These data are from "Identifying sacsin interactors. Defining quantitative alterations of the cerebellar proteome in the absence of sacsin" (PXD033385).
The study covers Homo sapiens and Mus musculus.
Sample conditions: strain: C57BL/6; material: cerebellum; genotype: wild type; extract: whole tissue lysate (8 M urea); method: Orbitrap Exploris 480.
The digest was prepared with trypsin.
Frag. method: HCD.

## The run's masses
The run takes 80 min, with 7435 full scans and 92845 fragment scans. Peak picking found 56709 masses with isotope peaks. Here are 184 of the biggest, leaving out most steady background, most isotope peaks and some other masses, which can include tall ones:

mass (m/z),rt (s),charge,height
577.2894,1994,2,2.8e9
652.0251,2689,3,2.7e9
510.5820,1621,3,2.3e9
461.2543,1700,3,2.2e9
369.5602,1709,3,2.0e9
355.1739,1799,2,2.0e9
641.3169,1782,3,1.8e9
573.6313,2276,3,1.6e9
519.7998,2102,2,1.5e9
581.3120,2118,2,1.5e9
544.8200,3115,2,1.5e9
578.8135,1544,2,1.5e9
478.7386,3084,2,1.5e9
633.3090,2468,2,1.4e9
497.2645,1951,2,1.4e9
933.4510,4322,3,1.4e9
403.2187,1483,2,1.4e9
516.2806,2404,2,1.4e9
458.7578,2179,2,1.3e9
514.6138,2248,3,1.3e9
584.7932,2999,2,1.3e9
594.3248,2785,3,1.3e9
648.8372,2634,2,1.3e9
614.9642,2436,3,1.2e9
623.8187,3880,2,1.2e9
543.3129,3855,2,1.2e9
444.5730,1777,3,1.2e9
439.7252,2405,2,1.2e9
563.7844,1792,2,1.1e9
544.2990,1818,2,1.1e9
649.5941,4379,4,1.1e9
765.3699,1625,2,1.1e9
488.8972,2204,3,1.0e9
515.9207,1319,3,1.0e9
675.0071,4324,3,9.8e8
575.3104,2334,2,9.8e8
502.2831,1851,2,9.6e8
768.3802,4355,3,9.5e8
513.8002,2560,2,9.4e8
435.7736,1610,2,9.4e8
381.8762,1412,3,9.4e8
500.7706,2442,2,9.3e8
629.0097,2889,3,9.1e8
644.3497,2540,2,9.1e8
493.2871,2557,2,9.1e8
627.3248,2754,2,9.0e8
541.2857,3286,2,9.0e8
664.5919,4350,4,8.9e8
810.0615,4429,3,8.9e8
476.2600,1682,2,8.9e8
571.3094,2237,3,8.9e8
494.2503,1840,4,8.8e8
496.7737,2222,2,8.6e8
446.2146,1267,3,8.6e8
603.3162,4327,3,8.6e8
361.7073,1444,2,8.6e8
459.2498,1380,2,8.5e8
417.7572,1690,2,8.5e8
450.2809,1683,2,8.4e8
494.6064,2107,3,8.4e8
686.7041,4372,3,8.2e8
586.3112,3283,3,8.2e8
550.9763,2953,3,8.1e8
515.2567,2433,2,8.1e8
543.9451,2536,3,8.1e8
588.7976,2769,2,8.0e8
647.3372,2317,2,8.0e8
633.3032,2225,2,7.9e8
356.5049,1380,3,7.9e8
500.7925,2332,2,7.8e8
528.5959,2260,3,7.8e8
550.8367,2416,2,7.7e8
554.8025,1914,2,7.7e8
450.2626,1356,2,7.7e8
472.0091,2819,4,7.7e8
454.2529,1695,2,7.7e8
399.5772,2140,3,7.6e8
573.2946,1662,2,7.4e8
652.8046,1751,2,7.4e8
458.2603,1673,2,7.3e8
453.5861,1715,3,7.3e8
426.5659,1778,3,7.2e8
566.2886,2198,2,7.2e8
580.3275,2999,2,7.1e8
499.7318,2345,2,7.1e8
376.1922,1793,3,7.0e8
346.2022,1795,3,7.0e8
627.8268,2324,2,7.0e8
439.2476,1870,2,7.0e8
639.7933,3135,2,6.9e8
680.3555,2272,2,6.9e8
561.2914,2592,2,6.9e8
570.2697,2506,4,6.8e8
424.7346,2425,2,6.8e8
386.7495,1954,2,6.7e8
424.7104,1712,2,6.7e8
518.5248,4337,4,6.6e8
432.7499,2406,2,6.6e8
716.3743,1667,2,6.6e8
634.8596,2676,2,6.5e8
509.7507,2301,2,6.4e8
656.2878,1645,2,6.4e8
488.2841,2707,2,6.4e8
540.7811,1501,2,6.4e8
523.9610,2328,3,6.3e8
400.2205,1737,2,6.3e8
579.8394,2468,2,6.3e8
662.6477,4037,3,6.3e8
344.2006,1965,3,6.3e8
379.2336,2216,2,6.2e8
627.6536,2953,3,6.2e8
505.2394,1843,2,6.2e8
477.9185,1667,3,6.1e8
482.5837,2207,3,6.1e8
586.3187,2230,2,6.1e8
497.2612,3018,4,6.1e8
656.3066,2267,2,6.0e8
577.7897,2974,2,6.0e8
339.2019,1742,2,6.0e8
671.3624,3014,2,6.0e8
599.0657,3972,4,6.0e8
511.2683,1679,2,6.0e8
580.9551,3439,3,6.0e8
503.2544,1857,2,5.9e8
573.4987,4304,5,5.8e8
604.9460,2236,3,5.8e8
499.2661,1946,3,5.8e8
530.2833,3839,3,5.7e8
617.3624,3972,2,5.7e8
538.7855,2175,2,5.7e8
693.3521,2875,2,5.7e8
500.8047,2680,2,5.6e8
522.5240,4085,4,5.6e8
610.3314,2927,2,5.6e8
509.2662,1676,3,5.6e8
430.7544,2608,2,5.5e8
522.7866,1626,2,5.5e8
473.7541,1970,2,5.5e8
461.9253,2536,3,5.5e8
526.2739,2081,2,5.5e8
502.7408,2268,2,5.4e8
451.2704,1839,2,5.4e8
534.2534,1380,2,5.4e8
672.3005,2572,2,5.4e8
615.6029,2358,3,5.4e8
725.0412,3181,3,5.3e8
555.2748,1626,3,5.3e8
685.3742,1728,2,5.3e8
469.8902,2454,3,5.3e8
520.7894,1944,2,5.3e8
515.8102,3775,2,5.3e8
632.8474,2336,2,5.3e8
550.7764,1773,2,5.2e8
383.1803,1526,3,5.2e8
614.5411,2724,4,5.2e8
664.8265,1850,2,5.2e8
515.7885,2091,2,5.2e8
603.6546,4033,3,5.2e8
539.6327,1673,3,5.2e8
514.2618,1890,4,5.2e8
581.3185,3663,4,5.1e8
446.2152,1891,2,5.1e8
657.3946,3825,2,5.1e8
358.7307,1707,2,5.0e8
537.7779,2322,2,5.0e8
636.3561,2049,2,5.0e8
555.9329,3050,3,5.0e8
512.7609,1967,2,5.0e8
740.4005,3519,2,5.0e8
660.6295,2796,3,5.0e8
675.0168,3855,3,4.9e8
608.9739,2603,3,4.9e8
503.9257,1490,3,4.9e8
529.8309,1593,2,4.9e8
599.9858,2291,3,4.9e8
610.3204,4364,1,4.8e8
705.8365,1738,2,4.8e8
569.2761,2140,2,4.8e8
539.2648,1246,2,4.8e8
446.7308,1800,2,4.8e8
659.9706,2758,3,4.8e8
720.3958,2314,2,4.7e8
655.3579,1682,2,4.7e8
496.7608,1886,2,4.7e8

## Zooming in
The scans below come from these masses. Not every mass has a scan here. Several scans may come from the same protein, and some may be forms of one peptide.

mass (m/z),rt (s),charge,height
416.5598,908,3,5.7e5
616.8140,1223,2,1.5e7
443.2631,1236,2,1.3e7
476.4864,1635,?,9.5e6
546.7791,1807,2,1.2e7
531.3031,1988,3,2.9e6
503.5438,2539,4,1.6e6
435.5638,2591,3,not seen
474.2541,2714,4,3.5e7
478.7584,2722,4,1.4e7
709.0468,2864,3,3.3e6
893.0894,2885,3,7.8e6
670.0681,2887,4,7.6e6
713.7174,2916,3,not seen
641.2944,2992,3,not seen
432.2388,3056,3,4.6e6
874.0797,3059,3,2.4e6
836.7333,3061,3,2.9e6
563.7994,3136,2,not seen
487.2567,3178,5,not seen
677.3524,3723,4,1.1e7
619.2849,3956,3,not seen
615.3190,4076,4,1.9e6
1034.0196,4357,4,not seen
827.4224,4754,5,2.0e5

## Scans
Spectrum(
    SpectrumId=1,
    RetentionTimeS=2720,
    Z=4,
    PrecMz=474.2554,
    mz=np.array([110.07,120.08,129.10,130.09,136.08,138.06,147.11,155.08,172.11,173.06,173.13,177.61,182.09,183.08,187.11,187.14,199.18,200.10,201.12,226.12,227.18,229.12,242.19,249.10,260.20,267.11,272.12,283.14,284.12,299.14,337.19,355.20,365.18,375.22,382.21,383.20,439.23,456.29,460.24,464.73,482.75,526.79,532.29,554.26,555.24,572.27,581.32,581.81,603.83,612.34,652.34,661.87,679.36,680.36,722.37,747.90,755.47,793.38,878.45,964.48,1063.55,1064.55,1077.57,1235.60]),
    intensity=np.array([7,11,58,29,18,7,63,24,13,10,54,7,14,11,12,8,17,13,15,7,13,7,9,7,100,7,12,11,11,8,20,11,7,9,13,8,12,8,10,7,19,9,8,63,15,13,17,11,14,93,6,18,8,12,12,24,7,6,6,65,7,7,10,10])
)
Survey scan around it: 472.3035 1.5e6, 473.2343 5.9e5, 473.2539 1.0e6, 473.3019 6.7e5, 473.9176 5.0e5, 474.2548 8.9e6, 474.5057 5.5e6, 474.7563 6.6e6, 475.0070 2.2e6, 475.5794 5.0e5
Ranked matches: {"QATVGDVNT(-h2o)DRPGLLDLK": 0.65, "QATVGDVNTD(-h2o)RPGLLDLK": 0.25}
These differ only in where the modification sits.
Labelled peaks for the leading candidate: y2 at 260.20 | y11^2 at 612.34 | b6-H2O at 554.26 | y1 at 147.11 | y1-H2O at 129.10 | internal-TV-CO at 173.13 | y1-NH3 at 130.09 | y14^2 at 747.90 | internal-PG at 155.08 | y12^2 at 661.87 | internal-LL-CO at 199.18 | b6-NH3 at 555.24 | internal-TV at 201.12 | b2-H2O at 182.09 | y11-NH3^2 at 603.83 | internal-LL at 227.18 | b2 at 200.10 | b4-H2O at 382.21 | b6 at 572.27 | a2 at 172.11 | internal-VGD at 272.12 | b5-H2O at 439.23 | b3-H2O at 283.14 | b3-NH3 at 284.12 | b2-NH3 at 183.08 | internal-GD at 173.06 | y2-H2O at 242.19 | y3 at 375.22 | b4-NH3 at 383.20 | internal-LD at 229.12 | y7 at 755.47

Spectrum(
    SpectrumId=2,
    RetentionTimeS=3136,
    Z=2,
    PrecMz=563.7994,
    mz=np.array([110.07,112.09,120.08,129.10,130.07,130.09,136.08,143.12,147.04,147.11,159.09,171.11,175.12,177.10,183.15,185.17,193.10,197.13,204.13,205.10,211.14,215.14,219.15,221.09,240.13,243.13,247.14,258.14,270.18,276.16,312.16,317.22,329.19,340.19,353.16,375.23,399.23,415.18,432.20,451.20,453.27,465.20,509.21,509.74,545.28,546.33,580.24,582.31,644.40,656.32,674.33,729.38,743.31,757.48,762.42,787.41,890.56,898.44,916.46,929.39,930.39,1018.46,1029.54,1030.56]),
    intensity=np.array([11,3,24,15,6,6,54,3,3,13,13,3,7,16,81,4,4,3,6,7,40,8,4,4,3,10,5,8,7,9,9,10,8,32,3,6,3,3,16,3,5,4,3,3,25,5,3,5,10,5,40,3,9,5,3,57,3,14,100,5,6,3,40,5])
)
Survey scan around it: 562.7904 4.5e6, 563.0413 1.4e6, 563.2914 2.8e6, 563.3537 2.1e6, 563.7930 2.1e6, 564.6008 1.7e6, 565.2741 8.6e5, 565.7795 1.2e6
Ranked matches: {"PLELELCPGR": 0.99}
Labelled peaks: y8 at 916.46 | a2 at 183.15 | y7 at 787.41 | b2 at 211.14 | y6 at 674.33 | y9 at 1029.54 | b3 at 340.19 | y5 at 545.28 | y4 at 432.20 | y8-H2O at 898.44 | internal-LE at 243.13 | y3-NH3 at 312.16 | y3 at 329.19 | internal-LE-CO at 215.14 | y1 at 175.12 | y6-H2O at 656.32 | b4 at 453.27 | b5 at 582.31 | y4-NH3 at 415.18 | imm. R-NH3 at 112.09

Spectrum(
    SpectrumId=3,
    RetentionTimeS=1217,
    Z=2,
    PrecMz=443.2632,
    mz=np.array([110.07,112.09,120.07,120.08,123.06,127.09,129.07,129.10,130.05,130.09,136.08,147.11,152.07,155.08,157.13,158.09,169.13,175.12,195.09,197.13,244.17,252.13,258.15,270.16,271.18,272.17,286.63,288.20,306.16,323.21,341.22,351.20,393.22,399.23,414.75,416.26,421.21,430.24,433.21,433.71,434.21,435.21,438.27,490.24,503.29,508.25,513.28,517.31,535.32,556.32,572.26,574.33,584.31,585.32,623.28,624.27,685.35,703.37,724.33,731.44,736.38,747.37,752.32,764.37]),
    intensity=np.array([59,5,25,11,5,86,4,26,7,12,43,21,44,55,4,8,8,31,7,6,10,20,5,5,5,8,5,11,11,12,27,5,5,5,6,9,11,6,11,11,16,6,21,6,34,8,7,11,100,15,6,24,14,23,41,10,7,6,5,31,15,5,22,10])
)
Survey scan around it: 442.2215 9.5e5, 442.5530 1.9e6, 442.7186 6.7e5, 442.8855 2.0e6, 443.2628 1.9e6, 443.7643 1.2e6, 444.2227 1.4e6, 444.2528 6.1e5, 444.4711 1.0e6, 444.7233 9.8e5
Ranked matches: {"GPPVPPPPK": 0.99}
Labelled peaks: y5 at 535.32 | a2 at 127.09 | b2 at 155.08 | y7 at 731.44 | y3 at 341.22 | y1-H2O at 129.10 | y1 at 147.11 | y4 at 438.27 | b3 at 252.13 | y1-NH3 at 130.09 | y3-H2O at 323.21 | y2 at 244.17 | y8^2 at 414.75 | b5-H2O at 430.24 | b4 at 351.20

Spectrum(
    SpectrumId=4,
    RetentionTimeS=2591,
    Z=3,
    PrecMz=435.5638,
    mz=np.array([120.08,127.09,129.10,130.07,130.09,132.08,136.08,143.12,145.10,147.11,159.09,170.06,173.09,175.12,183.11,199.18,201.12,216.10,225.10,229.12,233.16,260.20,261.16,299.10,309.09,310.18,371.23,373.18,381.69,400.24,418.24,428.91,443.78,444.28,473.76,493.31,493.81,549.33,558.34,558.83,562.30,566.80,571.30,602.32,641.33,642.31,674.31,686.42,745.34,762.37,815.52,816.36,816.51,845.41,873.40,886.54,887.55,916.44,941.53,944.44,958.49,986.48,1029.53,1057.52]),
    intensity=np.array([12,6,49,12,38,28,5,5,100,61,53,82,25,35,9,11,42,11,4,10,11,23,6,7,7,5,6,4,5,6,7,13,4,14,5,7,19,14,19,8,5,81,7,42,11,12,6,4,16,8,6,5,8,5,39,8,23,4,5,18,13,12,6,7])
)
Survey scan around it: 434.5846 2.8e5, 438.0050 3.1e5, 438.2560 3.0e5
Ranked matches: {"TAWRLDCAQLK": 0.99}
Labelled peaks: a2 at 145.10 | y9^2 at 566.80 | y1 at 147.11 | imm. W at 159.09 | y1-H2O at 129.10 | y10^2 at 602.32 | y1-NH3 at 130.09 | b2 at 173.09 | y2 at 260.20 | internal-WRLD at 571.30 | y3-NH3 at 371.23 | y8^2 at 473.76 | y5 at 562.30

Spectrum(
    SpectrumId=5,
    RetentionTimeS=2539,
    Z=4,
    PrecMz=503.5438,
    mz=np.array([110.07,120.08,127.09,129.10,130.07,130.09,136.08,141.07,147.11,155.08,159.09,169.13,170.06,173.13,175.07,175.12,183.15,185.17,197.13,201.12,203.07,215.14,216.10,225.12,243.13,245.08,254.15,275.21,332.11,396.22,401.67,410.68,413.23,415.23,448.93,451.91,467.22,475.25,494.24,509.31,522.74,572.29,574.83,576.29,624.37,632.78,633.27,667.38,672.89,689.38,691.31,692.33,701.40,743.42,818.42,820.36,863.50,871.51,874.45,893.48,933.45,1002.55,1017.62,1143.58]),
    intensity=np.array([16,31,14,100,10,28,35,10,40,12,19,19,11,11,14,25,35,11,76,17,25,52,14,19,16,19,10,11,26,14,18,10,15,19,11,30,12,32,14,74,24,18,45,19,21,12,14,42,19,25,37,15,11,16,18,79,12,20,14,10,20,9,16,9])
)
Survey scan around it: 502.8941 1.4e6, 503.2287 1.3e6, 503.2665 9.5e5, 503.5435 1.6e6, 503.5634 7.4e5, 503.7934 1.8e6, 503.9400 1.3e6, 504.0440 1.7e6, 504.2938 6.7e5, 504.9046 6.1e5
Ranked matches: {"LATQLT(-h2o)GPVMPIRNVYKK": 0.40}
Labelled peaks: y1-H2O at 129.10 | y8^2 at 509.31 | y9^2 at 574.83 | b7 at 667.38 | y1 at 147.11 | imm. Y at 136.08 | y1-NH3 at 130.09 | y10^2 at 624.37 | y11^2 at 672.89 | internal-PIRNVY at 743.42 | y8 at 1017.62 | b4-H2O at 396.22 | b9 at 863.50 | y12^2 at 701.40 | y2 at 275.21 | y11^3 at 448.93 | internal-LT(-h2o)G at 254.15

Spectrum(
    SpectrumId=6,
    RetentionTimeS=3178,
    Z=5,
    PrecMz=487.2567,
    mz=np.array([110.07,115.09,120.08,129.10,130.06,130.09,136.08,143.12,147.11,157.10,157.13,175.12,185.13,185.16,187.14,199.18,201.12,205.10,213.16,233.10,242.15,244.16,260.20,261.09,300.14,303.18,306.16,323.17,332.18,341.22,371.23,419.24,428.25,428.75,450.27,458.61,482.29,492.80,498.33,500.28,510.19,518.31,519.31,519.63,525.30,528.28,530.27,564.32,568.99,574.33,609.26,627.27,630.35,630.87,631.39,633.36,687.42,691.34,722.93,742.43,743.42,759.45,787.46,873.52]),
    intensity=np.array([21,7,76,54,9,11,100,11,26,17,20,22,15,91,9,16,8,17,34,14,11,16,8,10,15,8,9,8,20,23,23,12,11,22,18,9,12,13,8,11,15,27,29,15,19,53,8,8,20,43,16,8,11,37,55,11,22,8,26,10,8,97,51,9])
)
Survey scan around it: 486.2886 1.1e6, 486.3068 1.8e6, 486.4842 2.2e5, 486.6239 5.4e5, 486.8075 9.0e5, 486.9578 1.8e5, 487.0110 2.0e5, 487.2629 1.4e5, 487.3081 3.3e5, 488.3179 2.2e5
Ranked matches: {"DSHTSVTMEALLYKPIDRVTR": 0.99}
Labelled peaks: imm. Y at 136.08 | y6 at 759.45 | y13^2 at 787.46 | y9^2 at 574.33 | y10^2 at 630.87 | y12^2 at 722.93 | y6-H2O^2 at 371.23 | y11^2 at 687.42 | y7^2 at 428.75 | y1 at 175.12 | imm. H at 110.07 | y14^3 at 568.99 | y13^3 at 525.30 | internal-TM-CO at 205.10 | b6-H2O at 609.26 | b5-H2O at 510.19 | internal-TM at 233.10 | y8^2 at 492.80 | y12^3 at 482.29 | y6-NH3 at 742.43 | internal-ME at 261.09 | y11^3 at 458.61 | b6 at 627.27 | internal-VT at 201.12

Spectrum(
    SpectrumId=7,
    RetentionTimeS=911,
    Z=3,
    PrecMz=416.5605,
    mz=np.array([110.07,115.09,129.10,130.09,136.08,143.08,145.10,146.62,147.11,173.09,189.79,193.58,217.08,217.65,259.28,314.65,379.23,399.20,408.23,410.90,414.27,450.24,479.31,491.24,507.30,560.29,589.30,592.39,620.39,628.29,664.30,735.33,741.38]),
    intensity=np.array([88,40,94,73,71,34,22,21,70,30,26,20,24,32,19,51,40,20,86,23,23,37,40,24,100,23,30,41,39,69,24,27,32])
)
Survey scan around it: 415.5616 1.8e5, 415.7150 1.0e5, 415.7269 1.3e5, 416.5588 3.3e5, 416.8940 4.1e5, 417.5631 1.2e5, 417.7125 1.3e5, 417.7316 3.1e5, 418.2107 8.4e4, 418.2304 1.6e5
Ranked matches: {"RPPGVLHC(cam)T(-h2o)TK": 0.45, "RPPGVLHC(cam)TT(-h2o)K": 0.45}
These differ only in where the modification sits.
Labelled peaks for the leading candidate: b5 at 507.30 | y1-H2O at 129.10 | imm. H at 110.07 | b4 at 408.23 | y1-NH3 at 130.09 | y1 at 147.11 | y5 at 628.29 | y5^2 at 314.65 | a6 at 592.39 | a5 at 479.31 | b7^2 at 379.23 | b6 at 620.39 | b8-H2O^2 at 450.24 | y6 at 741.38 | y4 at 491.24

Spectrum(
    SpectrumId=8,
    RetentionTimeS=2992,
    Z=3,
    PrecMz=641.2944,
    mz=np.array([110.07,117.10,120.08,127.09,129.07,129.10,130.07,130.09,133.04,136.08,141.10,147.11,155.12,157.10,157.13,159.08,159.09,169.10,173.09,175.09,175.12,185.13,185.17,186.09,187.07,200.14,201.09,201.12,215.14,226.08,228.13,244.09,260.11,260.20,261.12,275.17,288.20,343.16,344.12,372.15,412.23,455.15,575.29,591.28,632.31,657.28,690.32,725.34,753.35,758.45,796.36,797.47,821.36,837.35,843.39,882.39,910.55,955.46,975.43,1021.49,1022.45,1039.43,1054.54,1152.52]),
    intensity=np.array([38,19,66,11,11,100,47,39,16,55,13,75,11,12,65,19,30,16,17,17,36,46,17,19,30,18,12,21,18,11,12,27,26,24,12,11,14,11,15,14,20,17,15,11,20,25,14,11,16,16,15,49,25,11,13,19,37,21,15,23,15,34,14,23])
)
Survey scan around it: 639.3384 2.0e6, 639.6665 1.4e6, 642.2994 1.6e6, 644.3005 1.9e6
Ranked matches: {"IAENNDLLW(diox)MDYHQK": 0.85}
Labelled peaks: y1-H2O at 129.10 | y1 at 147.11 | a2 at 157.13 | imm. Y at 136.08 | b2 at 185.13 | y1-NH3 at 130.09 | imm. H at 110.07 | y7 at 1039.43 | imm. W at 159.09 | y6 at 821.36 | b6 at 657.28 | y8 at 1152.52 | y3 at 412.23 | b7-NH3 at 753.35 | internal-NND at 344.12 | y4 at 575.29 | y5 at 690.32 | y2 at 275.17

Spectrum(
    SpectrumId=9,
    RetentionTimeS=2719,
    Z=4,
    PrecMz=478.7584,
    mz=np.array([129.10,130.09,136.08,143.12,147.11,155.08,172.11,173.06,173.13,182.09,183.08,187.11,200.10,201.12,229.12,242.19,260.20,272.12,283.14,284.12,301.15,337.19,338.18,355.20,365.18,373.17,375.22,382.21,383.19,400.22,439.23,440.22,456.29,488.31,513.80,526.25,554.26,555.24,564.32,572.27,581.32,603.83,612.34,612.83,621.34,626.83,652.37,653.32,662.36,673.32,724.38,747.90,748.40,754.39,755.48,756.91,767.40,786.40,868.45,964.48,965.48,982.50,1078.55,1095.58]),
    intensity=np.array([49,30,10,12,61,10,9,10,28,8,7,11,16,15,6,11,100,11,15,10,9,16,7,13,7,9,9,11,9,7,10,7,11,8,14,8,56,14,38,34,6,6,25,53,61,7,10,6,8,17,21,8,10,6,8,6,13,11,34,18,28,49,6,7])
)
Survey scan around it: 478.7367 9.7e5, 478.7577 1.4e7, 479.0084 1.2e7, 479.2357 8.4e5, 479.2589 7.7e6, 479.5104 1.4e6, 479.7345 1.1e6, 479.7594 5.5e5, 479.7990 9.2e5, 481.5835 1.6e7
Ranked matches: {"QATVGDVNTDRPGLLDLK": 0.99}
Labelled peaks: y2 at 260.20 | y1 at 147.11 | y11^2 at 621.34 | b6-H2O at 554.26 | y11-NH3^2 at 612.83 | y1-H2O at 129.10 | y10^2 at 564.32 | b6 at 572.27 | y1-NH3 at 130.09 | internal-TV-CO at 173.13 | y11-H2O^2 at 612.34 | b2 at 200.10 | internal-TV at 201.12 | b3-H2O at 283.14 | b6-NH3 at 555.24 | y9^2 at 513.80 | b4-H2O at 382.21 | y8^2 at 456.29 | y2-H2O at 242.19 | internal-VGD at 272.12 | internal-PG at 155.08 | y14-H2O^2 isotope at 748.40 | internal-GD at 173.06 | b3-NH3 at 284.12 | b5-H2O at 439.23 | b4-NH3 at 383.19 | b3 at 301.15 | a2 at 172.11 | y3 at 375.22 | y4 at 488.31 | y12-NH3^2 at 662.36 | b2-H2O at 182.09 | y14-H2O^2 at 747.90 | b4 at 400.22 | b2-NH3 at 183.08 | b5-NH3 at 440.22 | internal-LD at 229.12 | b7-H2O at 653.32 | y14^2 at 756.91

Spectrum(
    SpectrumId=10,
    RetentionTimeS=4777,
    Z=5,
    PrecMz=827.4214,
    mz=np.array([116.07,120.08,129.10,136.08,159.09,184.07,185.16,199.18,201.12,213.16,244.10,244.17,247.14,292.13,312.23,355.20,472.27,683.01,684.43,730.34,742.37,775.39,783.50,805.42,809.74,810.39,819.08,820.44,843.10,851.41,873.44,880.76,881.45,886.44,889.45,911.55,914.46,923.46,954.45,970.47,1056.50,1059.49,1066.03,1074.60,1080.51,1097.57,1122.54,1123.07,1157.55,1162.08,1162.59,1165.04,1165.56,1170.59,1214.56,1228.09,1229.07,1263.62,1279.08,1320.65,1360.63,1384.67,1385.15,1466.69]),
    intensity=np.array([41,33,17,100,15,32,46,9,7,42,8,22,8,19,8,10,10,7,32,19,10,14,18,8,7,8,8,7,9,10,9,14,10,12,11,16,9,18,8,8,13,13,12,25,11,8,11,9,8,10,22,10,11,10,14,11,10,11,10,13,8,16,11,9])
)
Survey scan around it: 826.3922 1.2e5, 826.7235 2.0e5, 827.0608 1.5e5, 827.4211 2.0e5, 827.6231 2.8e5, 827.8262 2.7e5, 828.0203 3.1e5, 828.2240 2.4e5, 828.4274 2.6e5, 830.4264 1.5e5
Ranked matches: {"VLVLDDTNHERERLDQLFEMADQYQYQVVLVEPK": 0.90}
Labelled peaks: imm. Y at 136.08 | a2 at 185.16 | b2 at 213.16 | imm. F at 120.08 | y6 at 684.43 | y9 at 1074.60 | b19^2 isotope at 1162.59 | y2 at 244.17 | internal-QY at 292.13 | b23^3 at 923.46 | y7 at 783.50 | y1-H2O at 129.10 | b23^2 at 1384.67 | y8 at 911.55 | b22^3 at 880.76 | b22^2 at 1320.65 | b19^2 at 1162.08 | y4 at 472.27 | y3-H2O at 355.20 | b3 at 312.23 | y16^2 at 970.47 | b18^2 at 1097.57 | b17^3 at 683.01

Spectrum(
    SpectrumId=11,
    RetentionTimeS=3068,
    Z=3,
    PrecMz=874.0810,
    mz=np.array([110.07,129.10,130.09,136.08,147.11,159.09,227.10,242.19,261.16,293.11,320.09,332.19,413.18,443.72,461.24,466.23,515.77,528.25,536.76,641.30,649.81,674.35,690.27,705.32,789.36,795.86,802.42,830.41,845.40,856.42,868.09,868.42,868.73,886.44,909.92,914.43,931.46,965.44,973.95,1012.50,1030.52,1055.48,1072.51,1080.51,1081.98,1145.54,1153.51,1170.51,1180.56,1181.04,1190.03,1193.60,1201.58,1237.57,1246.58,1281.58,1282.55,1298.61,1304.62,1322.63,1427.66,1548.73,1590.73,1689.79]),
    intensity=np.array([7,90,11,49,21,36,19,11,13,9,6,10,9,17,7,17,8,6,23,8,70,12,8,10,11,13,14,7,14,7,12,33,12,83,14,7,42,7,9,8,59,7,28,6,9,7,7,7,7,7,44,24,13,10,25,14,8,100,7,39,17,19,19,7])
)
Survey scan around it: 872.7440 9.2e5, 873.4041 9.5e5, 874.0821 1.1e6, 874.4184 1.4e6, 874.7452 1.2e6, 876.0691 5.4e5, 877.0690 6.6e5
Ranked matches: {"KLSECLQEVYEPEWPGRDEANK": 0.99}
Labelled peaks: y11 at 1298.61 | y1-H2O at 129.10 | y8 at 886.44 | y11^2 at 649.81 | b9 at 1030.52 | imm. Y at 136.08 | y20^2 at 1190.03 | b8 at 931.46 | b11 at 1322.63 | imm. W at 159.09 | precursor-NH3^3 at 868.42 | y9 at 1072.51 | y21^2 at 1246.58 | b10 at 1193.60 | y9^2 at 536.76 | y1 at 147.11 | b13 at 1548.73 | y13 at 1590.73 | internal-EP at 227.10 | b8^2 at 466.23 | y8^2 at 443.72 | y12 at 1427.66 | y11-NH3 at 1281.58 | y15^2 at 909.92 | y14^2 at 845.40 | b7 at 802.42 | y2 at 261.16 | y10 at 1201.58 | y13^2 at 795.86 | b6 at 674.35 | precursor-H2O^3 at 868.09 | b2 at 242.19 | y1-NH3 at 130.09 | b21^2 at 1237.57 | y3 at 332.19 | y12-H2O^2 at 705.32 | internal-PEW at 413.18 | y18^2 at 1081.98 | y16^2 at 973.95 | internal-YE at 293.11 | b9^2 at 515.77 | y11-NH3^2 at 641.30 | y20-H2O^2 at 1181.04 | y4 at 461.24 | b8-NH3 at 914.43 | b11-H2O at 1304.62 | b20^2 at 1180.56 | y16-NH3^2 at 965.44 | y9-NH3 at 1055.48 | y14 at 1689.79 | y9-NH3^2 at 528.25 | internal-SEC at 320.09 | b18^2 at 1080.51

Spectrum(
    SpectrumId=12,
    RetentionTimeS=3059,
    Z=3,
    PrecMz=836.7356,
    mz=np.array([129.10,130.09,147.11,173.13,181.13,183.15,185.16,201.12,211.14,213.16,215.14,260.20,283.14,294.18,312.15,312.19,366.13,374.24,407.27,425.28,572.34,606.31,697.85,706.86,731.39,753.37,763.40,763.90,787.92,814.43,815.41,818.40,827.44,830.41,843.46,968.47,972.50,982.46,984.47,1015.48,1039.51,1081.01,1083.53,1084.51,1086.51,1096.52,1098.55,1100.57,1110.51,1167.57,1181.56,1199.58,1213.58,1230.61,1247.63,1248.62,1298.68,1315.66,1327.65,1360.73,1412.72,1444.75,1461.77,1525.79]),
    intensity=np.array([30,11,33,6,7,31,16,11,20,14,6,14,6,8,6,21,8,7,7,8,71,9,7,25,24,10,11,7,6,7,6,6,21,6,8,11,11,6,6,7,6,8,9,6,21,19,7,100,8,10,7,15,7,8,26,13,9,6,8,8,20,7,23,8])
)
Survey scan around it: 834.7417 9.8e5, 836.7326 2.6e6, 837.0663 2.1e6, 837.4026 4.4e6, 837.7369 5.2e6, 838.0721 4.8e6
Ranked matches: {"LSELDDRADALQAGAS(fo)QFESSAAK": 0.15, "LSELDDRADALQAGASQFES(fo)SAAK": 0.10, "LSELDDRADALQAGASQFESS(fo)AAK": 0.10}
These differ only in where the modification sits.
Labelled peaks for the leading candidate: y1 at 147.11 | y1-H2O at 129.10 | b10 at 1086.51 | b11 at 1199.58 | b2 at 201.12 | y1-NH3 at 130.09 | y11 at 1110.51 | y21-H2O^2 at 1081.01 | b12 at 1327.65 | b9 at 1015.48 | y12 at 1181.56 | y9 at 982.46 | a2 at 173.13 | b3-H2O at 312.15

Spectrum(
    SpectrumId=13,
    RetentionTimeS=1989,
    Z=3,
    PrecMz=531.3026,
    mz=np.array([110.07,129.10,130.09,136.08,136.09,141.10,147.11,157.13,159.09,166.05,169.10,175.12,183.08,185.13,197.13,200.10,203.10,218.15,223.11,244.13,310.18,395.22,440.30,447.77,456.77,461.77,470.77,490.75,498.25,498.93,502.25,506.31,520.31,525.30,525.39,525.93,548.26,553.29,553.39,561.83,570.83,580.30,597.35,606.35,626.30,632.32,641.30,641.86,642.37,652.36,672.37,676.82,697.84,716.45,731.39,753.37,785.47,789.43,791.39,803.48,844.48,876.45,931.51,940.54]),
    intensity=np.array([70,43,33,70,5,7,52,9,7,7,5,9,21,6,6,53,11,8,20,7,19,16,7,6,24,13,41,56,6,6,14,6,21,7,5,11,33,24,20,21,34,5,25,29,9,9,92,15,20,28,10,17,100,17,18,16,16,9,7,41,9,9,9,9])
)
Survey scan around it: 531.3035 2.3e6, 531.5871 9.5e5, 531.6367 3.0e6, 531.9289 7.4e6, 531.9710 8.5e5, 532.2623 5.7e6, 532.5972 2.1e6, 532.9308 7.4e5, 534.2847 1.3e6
Ranked matches: {"LRGLIYSHVTAAYK": 0.99}
Labelled peaks: imm. Y at 136.08 | imm. H at 110.07 | y1 at 147.11 | y1-H2O at 129.10 | b7 at 803.48 | b8^2 at 470.77 | b10^2 at 570.83 | y1-NH3 at 130.09 | b11^2 at 606.35 | y6 at 652.36 | b11-H2O^2 at 597.35 | y5 at 553.29 | b9^2 at 520.31 | b10-H2O^2 at 561.83 | b5 at 553.39 | y2 at 310.18 | y13-NH3^2 at 731.39 | b6 at 716.45 | y7^2 at 395.22 | b7-H2O at 785.47 | b12^2 at 641.86 | b8-H2O^2 at 461.77 | y7 at 789.43 | y8 at 876.45 | b8 at 940.54 | b4 at 440.30 | internal-TAA at 244.13 | precursor-H2O^3 at 525.30

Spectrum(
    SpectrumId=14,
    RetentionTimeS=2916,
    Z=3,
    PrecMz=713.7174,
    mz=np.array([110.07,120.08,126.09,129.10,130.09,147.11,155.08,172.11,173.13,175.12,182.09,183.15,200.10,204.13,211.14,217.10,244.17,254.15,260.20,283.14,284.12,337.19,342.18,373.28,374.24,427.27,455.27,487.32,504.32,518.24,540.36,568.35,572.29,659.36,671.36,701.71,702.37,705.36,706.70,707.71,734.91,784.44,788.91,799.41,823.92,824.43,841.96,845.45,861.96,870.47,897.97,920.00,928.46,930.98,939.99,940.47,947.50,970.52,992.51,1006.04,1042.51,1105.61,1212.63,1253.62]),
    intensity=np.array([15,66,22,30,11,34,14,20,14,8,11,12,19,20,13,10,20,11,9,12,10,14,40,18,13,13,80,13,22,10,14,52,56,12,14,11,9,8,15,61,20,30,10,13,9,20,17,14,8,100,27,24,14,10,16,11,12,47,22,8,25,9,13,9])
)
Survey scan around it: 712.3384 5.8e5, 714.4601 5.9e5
Against scan 9, the neutral mass is about 227.13 Da heavier. Shared peaks include that scan's b2 and y1. Shifted by that mass, divided by the ion's charge: scan 9's y2 to 487.32 (y4 here), y11^2 to 734.91 (y13^2 here), y14^2 to 870.47 (y16^2 here).
Ranked matches: {"QATVGDVNTDRPGLLDLK(ac)GK": 0.85}
Labelled peaks: y16^2 at 870.47 | precursor-H2O^3 at 707.71 | y18^2 at 970.52 | y1 at 147.11 | y14^2 at 784.44 | y1-H2O at 129.10 | y17^2 at 920.00 | imm. K(ac)-NH3 at 126.09 | y13^2 at 734.91 | a2 at 172.11 | y4^2 at 244.17 | y2 at 204.13 | b2 at 200.10 | y15^2 at 841.96 | y3 at 374.24 | y4 at 487.32 | b3-H2O at 283.14 | y1-NH3 at 130.09 | b2-H2O at 182.09 | b3-NH3 at 284.12 | y16-NH3^2 at 861.96 | y19^2 at 1006.04

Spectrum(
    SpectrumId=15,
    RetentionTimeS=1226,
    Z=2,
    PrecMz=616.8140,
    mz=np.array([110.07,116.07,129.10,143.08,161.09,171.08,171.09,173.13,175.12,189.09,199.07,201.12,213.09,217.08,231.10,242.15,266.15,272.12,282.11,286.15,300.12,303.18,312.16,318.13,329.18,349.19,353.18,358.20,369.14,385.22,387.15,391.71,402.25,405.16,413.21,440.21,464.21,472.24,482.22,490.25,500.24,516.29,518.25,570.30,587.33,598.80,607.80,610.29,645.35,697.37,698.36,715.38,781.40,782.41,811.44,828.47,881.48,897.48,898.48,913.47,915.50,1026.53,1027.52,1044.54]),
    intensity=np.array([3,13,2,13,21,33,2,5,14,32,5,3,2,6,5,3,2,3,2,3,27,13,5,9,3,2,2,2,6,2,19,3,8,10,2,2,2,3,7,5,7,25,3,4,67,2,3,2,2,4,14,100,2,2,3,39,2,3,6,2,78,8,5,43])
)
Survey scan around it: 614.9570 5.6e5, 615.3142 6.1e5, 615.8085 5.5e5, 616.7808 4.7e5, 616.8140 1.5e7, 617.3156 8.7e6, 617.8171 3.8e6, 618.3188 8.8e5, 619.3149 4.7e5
Ranked matches: {"STESLQANVQR": 0.99}
Labelled peaks: y6 at 715.38 | y8 at 915.50 | y5 at 587.33 | y9 at 1044.54 | y7 at 828.47 | b2-H2O at 171.08 | b2 at 189.09 | b3-H2O at 300.12 | y4 at 516.29 | a2 at 161.09 | b4-H2O at 387.15 | y6-NH3 at 698.36 | y1 at 175.12 | y2 at 303.18 | b4 at 405.16 | b3 at 318.13 | y3 at 402.25 | y9-H2O at 1026.53 | b5-H2O at 500.24 | y8-NH3 at 898.48 | internal-ES at 217.08 | internal-TE at 231.10 | internal-SL-CO at 173.13 | internal-ES-H2O at 199.07 | y9-NH3 at 1027.52 | a5 at 490.25 | y5-NH3 at 570.30 | y8-H2O at 897.48 | internal-LQ at 242.15 | internal-SLQ at 329.18 | y2-NH3 at 286.15 | b5 at 518.25 | precursor-H2O^2 at 607.80 | y7-NH3 at 811.44 | internal-SL at 201.12 | internal-TE-H2O at 213.09 | y3-NH3 at 385.22 | y6^2 at 358.20

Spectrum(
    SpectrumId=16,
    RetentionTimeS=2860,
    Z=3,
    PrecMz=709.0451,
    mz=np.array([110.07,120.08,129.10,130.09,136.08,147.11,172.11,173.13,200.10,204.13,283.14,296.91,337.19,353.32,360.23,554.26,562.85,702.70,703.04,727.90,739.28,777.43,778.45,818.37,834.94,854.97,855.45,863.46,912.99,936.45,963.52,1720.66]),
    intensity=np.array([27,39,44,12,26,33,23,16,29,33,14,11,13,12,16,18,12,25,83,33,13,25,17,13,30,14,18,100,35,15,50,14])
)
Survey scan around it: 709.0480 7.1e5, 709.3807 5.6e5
Ranked matches: {"QATVGDVNTDRPGLLDLK(fo)GK": 0.45, "QATVGDVNT(fo)DRPGLLDLKGK": 0.40}
These differ only in where the modification sits.
Labelled peaks for the leading candidate: y16^2 at 863.46 | precursor-H2O^3 at 703.04 | y18^2 at 963.52 | y1-H2O at 129.10 | y17^2 at 912.99 | y1 at 147.11 | y13^2 at 727.90 | y2 at 204.13 | y15^2 at 834.94 | b2 at 200.10 | y14^2 at 777.43 | a2 at 172.11 | b6-H2O at 554.26 | y3 at 360.23 | b3-H2O at 283.14 | y10^2 at 562.85 | y1-NH3 at 130.09

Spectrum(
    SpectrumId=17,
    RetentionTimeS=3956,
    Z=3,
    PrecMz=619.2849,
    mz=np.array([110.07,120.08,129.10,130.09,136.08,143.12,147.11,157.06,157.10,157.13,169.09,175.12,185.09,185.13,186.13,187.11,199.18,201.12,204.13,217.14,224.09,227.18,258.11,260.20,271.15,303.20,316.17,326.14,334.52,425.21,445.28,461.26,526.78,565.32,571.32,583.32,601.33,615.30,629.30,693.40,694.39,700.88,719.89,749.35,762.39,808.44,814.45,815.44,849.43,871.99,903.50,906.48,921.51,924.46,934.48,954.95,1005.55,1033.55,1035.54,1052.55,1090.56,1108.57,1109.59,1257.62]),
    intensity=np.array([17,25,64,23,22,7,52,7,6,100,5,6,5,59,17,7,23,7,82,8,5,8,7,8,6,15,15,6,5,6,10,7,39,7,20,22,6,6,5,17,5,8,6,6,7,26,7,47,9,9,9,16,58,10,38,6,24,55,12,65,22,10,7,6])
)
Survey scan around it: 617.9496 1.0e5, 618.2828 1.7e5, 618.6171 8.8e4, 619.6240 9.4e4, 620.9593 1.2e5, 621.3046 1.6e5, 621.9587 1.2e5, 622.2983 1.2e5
Ranked matches: unknown

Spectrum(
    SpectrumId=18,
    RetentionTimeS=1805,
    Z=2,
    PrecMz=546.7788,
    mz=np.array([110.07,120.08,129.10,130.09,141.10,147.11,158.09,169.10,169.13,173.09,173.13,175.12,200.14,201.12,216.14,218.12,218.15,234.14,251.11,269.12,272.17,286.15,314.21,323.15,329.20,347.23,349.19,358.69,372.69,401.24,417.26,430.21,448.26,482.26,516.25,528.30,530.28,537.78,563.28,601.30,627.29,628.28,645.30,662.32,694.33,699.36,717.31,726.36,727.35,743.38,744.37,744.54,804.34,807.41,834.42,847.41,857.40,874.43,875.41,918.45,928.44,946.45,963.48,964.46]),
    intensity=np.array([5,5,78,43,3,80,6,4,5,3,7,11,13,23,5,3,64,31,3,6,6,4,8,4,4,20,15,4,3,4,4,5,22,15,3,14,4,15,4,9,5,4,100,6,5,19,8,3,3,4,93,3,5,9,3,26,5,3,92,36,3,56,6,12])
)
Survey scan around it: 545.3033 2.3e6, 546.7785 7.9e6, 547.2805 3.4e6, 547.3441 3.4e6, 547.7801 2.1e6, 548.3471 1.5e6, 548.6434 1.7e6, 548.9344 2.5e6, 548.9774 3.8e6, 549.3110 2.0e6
Ranked matches: {"ERLMDVMAK": 0.99}
Labelled peaks: b5 at 645.30 | b6 at 744.37 | b7 at 875.41 | y1 at 147.11 | y1-H2O at 129.10 | y2 at 218.15 | b8 at 946.45 | y1-NH3 at 130.09 | a8 at 918.45 | a7 at 847.41 | y2-NH3 at 201.12 | y4 at 448.26 | y8^2 at 482.26 | y3 at 349.19 | precursor-H2O^2 at 537.78 | y2-H2O at 200.14 | y7 at 807.41 | b2-NH3 at 269.12 | b7-H2O at 857.40 | y6 at 694.33 | b5-H2O at 627.29 | b5^2 at 323.15 | b5-NH3 at 628.28 | b4 at 530.28 | b2 at 286.15 | y5 at 563.28 | internal-RLMD at 516.25 | b6^2 at 372.69 | b8-H2O at 928.44 | b6-H2O at 726.36

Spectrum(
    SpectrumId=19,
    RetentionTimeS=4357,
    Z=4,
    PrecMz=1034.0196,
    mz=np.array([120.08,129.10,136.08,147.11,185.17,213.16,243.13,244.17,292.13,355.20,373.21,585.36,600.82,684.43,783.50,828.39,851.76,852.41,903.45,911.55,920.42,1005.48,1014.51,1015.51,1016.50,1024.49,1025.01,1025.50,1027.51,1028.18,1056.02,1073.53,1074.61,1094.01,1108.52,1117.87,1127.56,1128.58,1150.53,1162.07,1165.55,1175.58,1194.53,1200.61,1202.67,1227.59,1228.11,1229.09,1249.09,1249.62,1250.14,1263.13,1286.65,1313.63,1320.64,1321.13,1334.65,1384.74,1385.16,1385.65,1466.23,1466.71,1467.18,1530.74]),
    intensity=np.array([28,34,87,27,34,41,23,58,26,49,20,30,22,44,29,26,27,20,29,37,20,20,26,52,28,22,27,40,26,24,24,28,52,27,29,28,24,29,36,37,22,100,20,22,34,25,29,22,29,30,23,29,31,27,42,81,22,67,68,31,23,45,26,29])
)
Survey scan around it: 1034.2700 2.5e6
The same neutral mass as scan 10, at another charge, but 7 min earlier. Shared peaks include scan 10's b2, b19^2, b22^2, y2, y6, y7, y8 and y9.
Ranked matches: {"VLVLDDTNHERERLDQLFEMADQYQYQVVLVEPK": 0.90}
Labelled peaks: imm. Y at 136.08 | b22^2 isotope at 1321.13 | y2 at 244.17 | y9 at 1074.61 | b17-NH3^2 at 1015.51 | y3-H2O at 355.20 | y6 at 684.43 | b22^2 at 1320.64 | b2 at 213.16 | b19^2 at 1162.07 | y8 at 911.55 | b28^3 at 1150.53 | y1-H2O at 129.10 | y10 at 1202.67 | a2 at 185.17 | y5 at 585.36 | b15^2 at 903.45 | y7 at 783.50 | b21^2 at 1263.13 | imm. F at 120.08 | y1 at 147.11 | b20^2 at 1227.59 | b24^2 at 1466.23 | y3 at 373.21

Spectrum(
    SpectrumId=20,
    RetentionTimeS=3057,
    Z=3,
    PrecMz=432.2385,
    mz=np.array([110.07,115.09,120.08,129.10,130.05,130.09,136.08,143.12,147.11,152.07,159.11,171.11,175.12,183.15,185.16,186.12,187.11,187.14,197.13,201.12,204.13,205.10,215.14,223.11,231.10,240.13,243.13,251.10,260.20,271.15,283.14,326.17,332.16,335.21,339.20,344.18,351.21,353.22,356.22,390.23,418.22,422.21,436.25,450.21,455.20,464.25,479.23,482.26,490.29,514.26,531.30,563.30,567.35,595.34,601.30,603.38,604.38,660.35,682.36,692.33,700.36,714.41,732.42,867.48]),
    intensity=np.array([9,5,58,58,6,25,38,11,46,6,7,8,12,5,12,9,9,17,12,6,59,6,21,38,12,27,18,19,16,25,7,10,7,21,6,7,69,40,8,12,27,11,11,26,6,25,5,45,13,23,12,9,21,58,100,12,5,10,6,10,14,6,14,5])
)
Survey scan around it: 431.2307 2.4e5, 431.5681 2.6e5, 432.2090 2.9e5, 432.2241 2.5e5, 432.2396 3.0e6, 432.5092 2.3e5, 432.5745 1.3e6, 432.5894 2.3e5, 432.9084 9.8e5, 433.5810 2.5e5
Ranked matches: {"(pyro)-EKLELVSYFGK": 0.75}
Labelled peaks: y5 at 601.30 | y3 at 351.21 | y2 at 204.13 | imm. F at 120.08 | y1-H2O at 129.10 | b5 at 595.34 | y1 at 147.11 | b4 at 482.26 | b3 at 353.22 | b2-NH3 at 223.11 | imm. Y at 136.08 | b2 at 240.13 | b4-H2O at 464.25 | y1-NH3 at 130.09 | y4 at 514.26 | internal-LE-CO at 215.14 | a5 at 567.35 | b3-H2O at 335.21 | internal-SY at 251.10 | internal-LE at 243.13 | y6 at 700.36 | y2-NH3 at 187.11 | y2-H2O at 186.12 | internal-LEL at 356.22 | internal-FG at 205.10 | y6-H2O at 682.36

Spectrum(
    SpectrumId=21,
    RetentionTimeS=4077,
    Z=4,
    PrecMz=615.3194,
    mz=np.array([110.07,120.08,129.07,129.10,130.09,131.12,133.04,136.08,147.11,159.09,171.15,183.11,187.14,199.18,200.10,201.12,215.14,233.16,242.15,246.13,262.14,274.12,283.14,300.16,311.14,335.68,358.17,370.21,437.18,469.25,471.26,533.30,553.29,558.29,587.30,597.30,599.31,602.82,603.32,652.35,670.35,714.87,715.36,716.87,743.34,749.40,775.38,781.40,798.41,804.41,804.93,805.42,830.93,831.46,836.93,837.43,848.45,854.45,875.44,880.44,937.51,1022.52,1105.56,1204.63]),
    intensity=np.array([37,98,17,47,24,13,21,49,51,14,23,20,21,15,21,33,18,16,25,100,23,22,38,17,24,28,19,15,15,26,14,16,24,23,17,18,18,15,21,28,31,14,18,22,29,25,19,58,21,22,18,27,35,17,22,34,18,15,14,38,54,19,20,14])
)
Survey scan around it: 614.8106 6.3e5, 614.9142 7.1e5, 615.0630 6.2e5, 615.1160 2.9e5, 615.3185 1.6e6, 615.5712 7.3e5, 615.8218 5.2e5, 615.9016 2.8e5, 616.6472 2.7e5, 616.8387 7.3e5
Ranked matches: {"LQQTQAQVEEVVDIM(ox)RVNVDK": 0.99}
Labelled peaks: y13^2 at 781.40 | y1 at 147.11 | y1-H2O at 129.10 | b8-NH3 at 880.44 | y14^2 at 830.93 | b6 at 670.35 | y11^2 at 652.35 | y13-CH4SO^2 at 749.40 | b2 at 242.15 | y1-NH3 at 130.09 | y9^2 at 553.29 | y2 at 262.14 | y12^2 at 716.87 | b7 at 798.41 | y10^2 isotope at 603.32 | y9 at 1105.56 | b5 at 599.31 | y10^2 at 602.82 | b3 at 370.21 | b4 at 471.26 | y10 at 1204.63

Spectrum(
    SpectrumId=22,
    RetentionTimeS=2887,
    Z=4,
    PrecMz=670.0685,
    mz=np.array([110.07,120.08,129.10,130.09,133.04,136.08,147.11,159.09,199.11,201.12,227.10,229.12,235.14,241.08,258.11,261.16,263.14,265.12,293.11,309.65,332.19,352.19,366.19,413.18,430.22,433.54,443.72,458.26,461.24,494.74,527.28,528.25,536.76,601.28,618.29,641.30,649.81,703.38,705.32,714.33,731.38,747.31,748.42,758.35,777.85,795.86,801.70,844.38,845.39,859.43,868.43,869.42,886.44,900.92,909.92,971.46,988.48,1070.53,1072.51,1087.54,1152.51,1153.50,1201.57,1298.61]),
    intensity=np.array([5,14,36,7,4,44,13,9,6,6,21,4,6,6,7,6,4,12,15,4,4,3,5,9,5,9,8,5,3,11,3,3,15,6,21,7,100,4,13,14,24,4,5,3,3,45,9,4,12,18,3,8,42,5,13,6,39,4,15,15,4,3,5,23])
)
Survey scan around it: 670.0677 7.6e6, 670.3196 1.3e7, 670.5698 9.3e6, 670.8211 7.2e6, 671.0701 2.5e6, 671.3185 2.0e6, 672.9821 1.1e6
Relative to scan 11, the neutral mass is about 57.02 Da heavier. The peaks in common include scan 11's y9, y9^2, y10, y11, y11^2, y13^2, y14^2 and y15^2. Moved by the same mass, divided by the ion's charge: scan 11's b6 to 731.38, b7 to 859.43, b8 to 988.48, b8^2 to 494.74, b9 to 1087.54.
Ranked matches: {"KLSEC(cam)LQEVYEPEWPGRDEANK": 0.99}
Labelled peaks: y11^2 at 649.81 | y13^2 at 795.86 | imm. Y at 136.08 | y8 at 886.44 | b8 at 988.48 | y1-H2O at 129.10 | b6 at 731.38 | y11 at 1298.61 | internal-EP at 227.10 | b5 at 618.29 | b7 at 859.43 | y9^2 at 536.76 | y9 at 1072.51 | internal-YE at 293.11 | b9 at 1087.54 | y12^2 at 714.33 | y15^2 at 909.92 | y12-H2O^2 at 705.32 | y1 at 147.11 | internal-YE-CO at 265.12 | y14^2 at 845.39 | b8^2 at 494.74 | y11^3 at 433.54 | imm. W at 159.09 | internal-PEW at 413.18 | y8-NH3 at 869.42 | y8^2 at 443.72 | y1-NH3 at 130.09 | y11-NH3^2 at 641.30 | internal-QE at 258.11 | y10^2 at 601.28 | internal-LS at 201.12 | b8-NH3 at 971.46 | y2 at 261.16 | internal-VY-CO at 235.14 | internal-EP-CO at 199.11 | b6^2 at 366.19 | y15-H2O^2 at 900.92 | b7^2 at 430.22 | b4 at 458.26 | y10 at 1201.57 | b9-NH3 at 1070.53 | a6 at 703.38 | internal-VY at 263.14 | b5^2 at 309.65 | imm. C(cam) at 133.04 | y3 at 332.19 | internal-EV at 229.12 | y8-H2O at 868.43 | y9-NH3^2 at 528.25 | y4 at 461.24

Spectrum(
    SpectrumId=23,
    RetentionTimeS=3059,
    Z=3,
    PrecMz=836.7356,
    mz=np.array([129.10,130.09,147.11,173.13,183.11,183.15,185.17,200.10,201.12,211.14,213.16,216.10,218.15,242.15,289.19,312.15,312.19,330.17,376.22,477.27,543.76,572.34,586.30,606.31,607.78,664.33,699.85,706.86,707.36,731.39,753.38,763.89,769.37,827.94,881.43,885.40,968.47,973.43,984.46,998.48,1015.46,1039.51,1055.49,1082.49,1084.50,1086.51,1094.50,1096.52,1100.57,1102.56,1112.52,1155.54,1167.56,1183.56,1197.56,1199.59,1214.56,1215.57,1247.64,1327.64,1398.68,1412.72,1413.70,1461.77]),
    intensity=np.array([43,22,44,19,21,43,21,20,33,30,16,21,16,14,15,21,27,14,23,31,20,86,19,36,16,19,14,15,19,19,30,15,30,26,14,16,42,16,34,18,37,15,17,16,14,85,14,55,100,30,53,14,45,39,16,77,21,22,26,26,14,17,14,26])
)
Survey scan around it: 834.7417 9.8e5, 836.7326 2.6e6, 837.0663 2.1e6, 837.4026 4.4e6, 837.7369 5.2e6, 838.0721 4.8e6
Ranked matches: {"LSELDDRADALQAGAS(fo)QFESSAAK": 0.45, "LSELDDRADALQAGASQFES(fo)SAAK": 0.35}
These differ only in where the modification sits.
Labelled peaks for the leading candidate: b10 at 1086.51 | b11 at 1199.59 | y1 at 147.11 | y1-H2O at 129.10 | b9 at 1015.46 | b2 at 201.12 | b12 at 1327.64 | y4 at 376.22 | y1-NH3 at 130.09 | b3-H2O at 312.15 | b2-H2O at 183.11 | b10^2 at 543.76 | internal-AGA at 200.10 | b12^2 at 664.33 | a2 at 173.13 | y2 at 218.15 | y3 at 289.19 | b3 at 330.17 | b13 at 1398.68 | b13^2 at 699.85

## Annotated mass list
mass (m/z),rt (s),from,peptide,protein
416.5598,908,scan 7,RPPGVLHC(cam)T(-h2o)TK (site uncertain),Cnp
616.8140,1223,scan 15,STESLQANVQR,Rpl13
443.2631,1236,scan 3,GPPVPPPPK,Bin1
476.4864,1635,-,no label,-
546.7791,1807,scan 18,ERLMDVMAK,Sf3a3
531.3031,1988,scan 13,LRGLIYSHVTAAYK,Cygb
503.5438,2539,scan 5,LATQLT(-h2o)GPVMPIRNVYKK (only a guess),"Rpl13, if the peptide is right"
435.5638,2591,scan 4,TAWRLDCAQLK,Cnp
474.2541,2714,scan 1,QATVGDVNT(-h2o)DRPGLLDLK (site uncertain),Dbi
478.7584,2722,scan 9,QATVGDVNTDRPGLLDLK,Dbi
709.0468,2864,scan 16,QATVGDVNTDRPGLLDLK(fo)GK (site uncertain),Dbi
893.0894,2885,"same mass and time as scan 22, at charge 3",KLSEC(cam)LQEVYEPEWPGRDEANK,Bin1
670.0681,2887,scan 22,KLSEC(cam)LQEVYEPEWPGRDEANK,Bin1
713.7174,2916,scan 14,QATVGDVNTDRPGLLDLK(ac)GK,Dbi
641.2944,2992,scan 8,IAENNDLLW(diox)MDYHQK,Bin1
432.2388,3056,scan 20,(pyro)-EKLELVSYFGK (uncertain),"Cnp, if the peptide is right"
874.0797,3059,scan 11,KLSECLQEVYEPEWPGRDEANK,Bin1
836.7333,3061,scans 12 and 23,LSELDDRADALQAGAS(fo)QFESSAAK (only a guess),"Vamp1, if the peptide is right"
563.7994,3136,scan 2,PLELELCPGR,Nans
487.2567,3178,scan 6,DSHTSVTMEALLYKPIDRVTR,Abr
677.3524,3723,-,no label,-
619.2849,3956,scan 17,no label,-
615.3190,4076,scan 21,LQQTQAQVEEVVDIM(ox)RVNVDK,Vamp1
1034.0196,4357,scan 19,VLVLDDTNHERERLDQLFEMADQYQYQVVLVEPK,Cnp
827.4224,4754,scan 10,VLVLDDTNHERERLDQLFEMADQYQYQVVLVEPK,Cnp

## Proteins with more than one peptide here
- Scans 1, 9, 14 and 16: 2 peptides of Acyl-CoA-binding protein (Dbi, P31786). These scans cover residues 34-53 of its 87 residues.
- Scans 3, 8, 11 and 22: 3 peptides of Myc box-dependent-interacting protein 1 (Bin1, O08539). These scans cover residues 81-117 and 339-347 of its 588 residues.
- Scans 4, 7, 10 and 19: 3 peptides of 2',3'-cyclic-nucleotide 3'-phosphodiesterase (Cnp, P16330). These scans cover residues 117-161 and 244-254 of its 420 residues. Scan 20 may belong here too.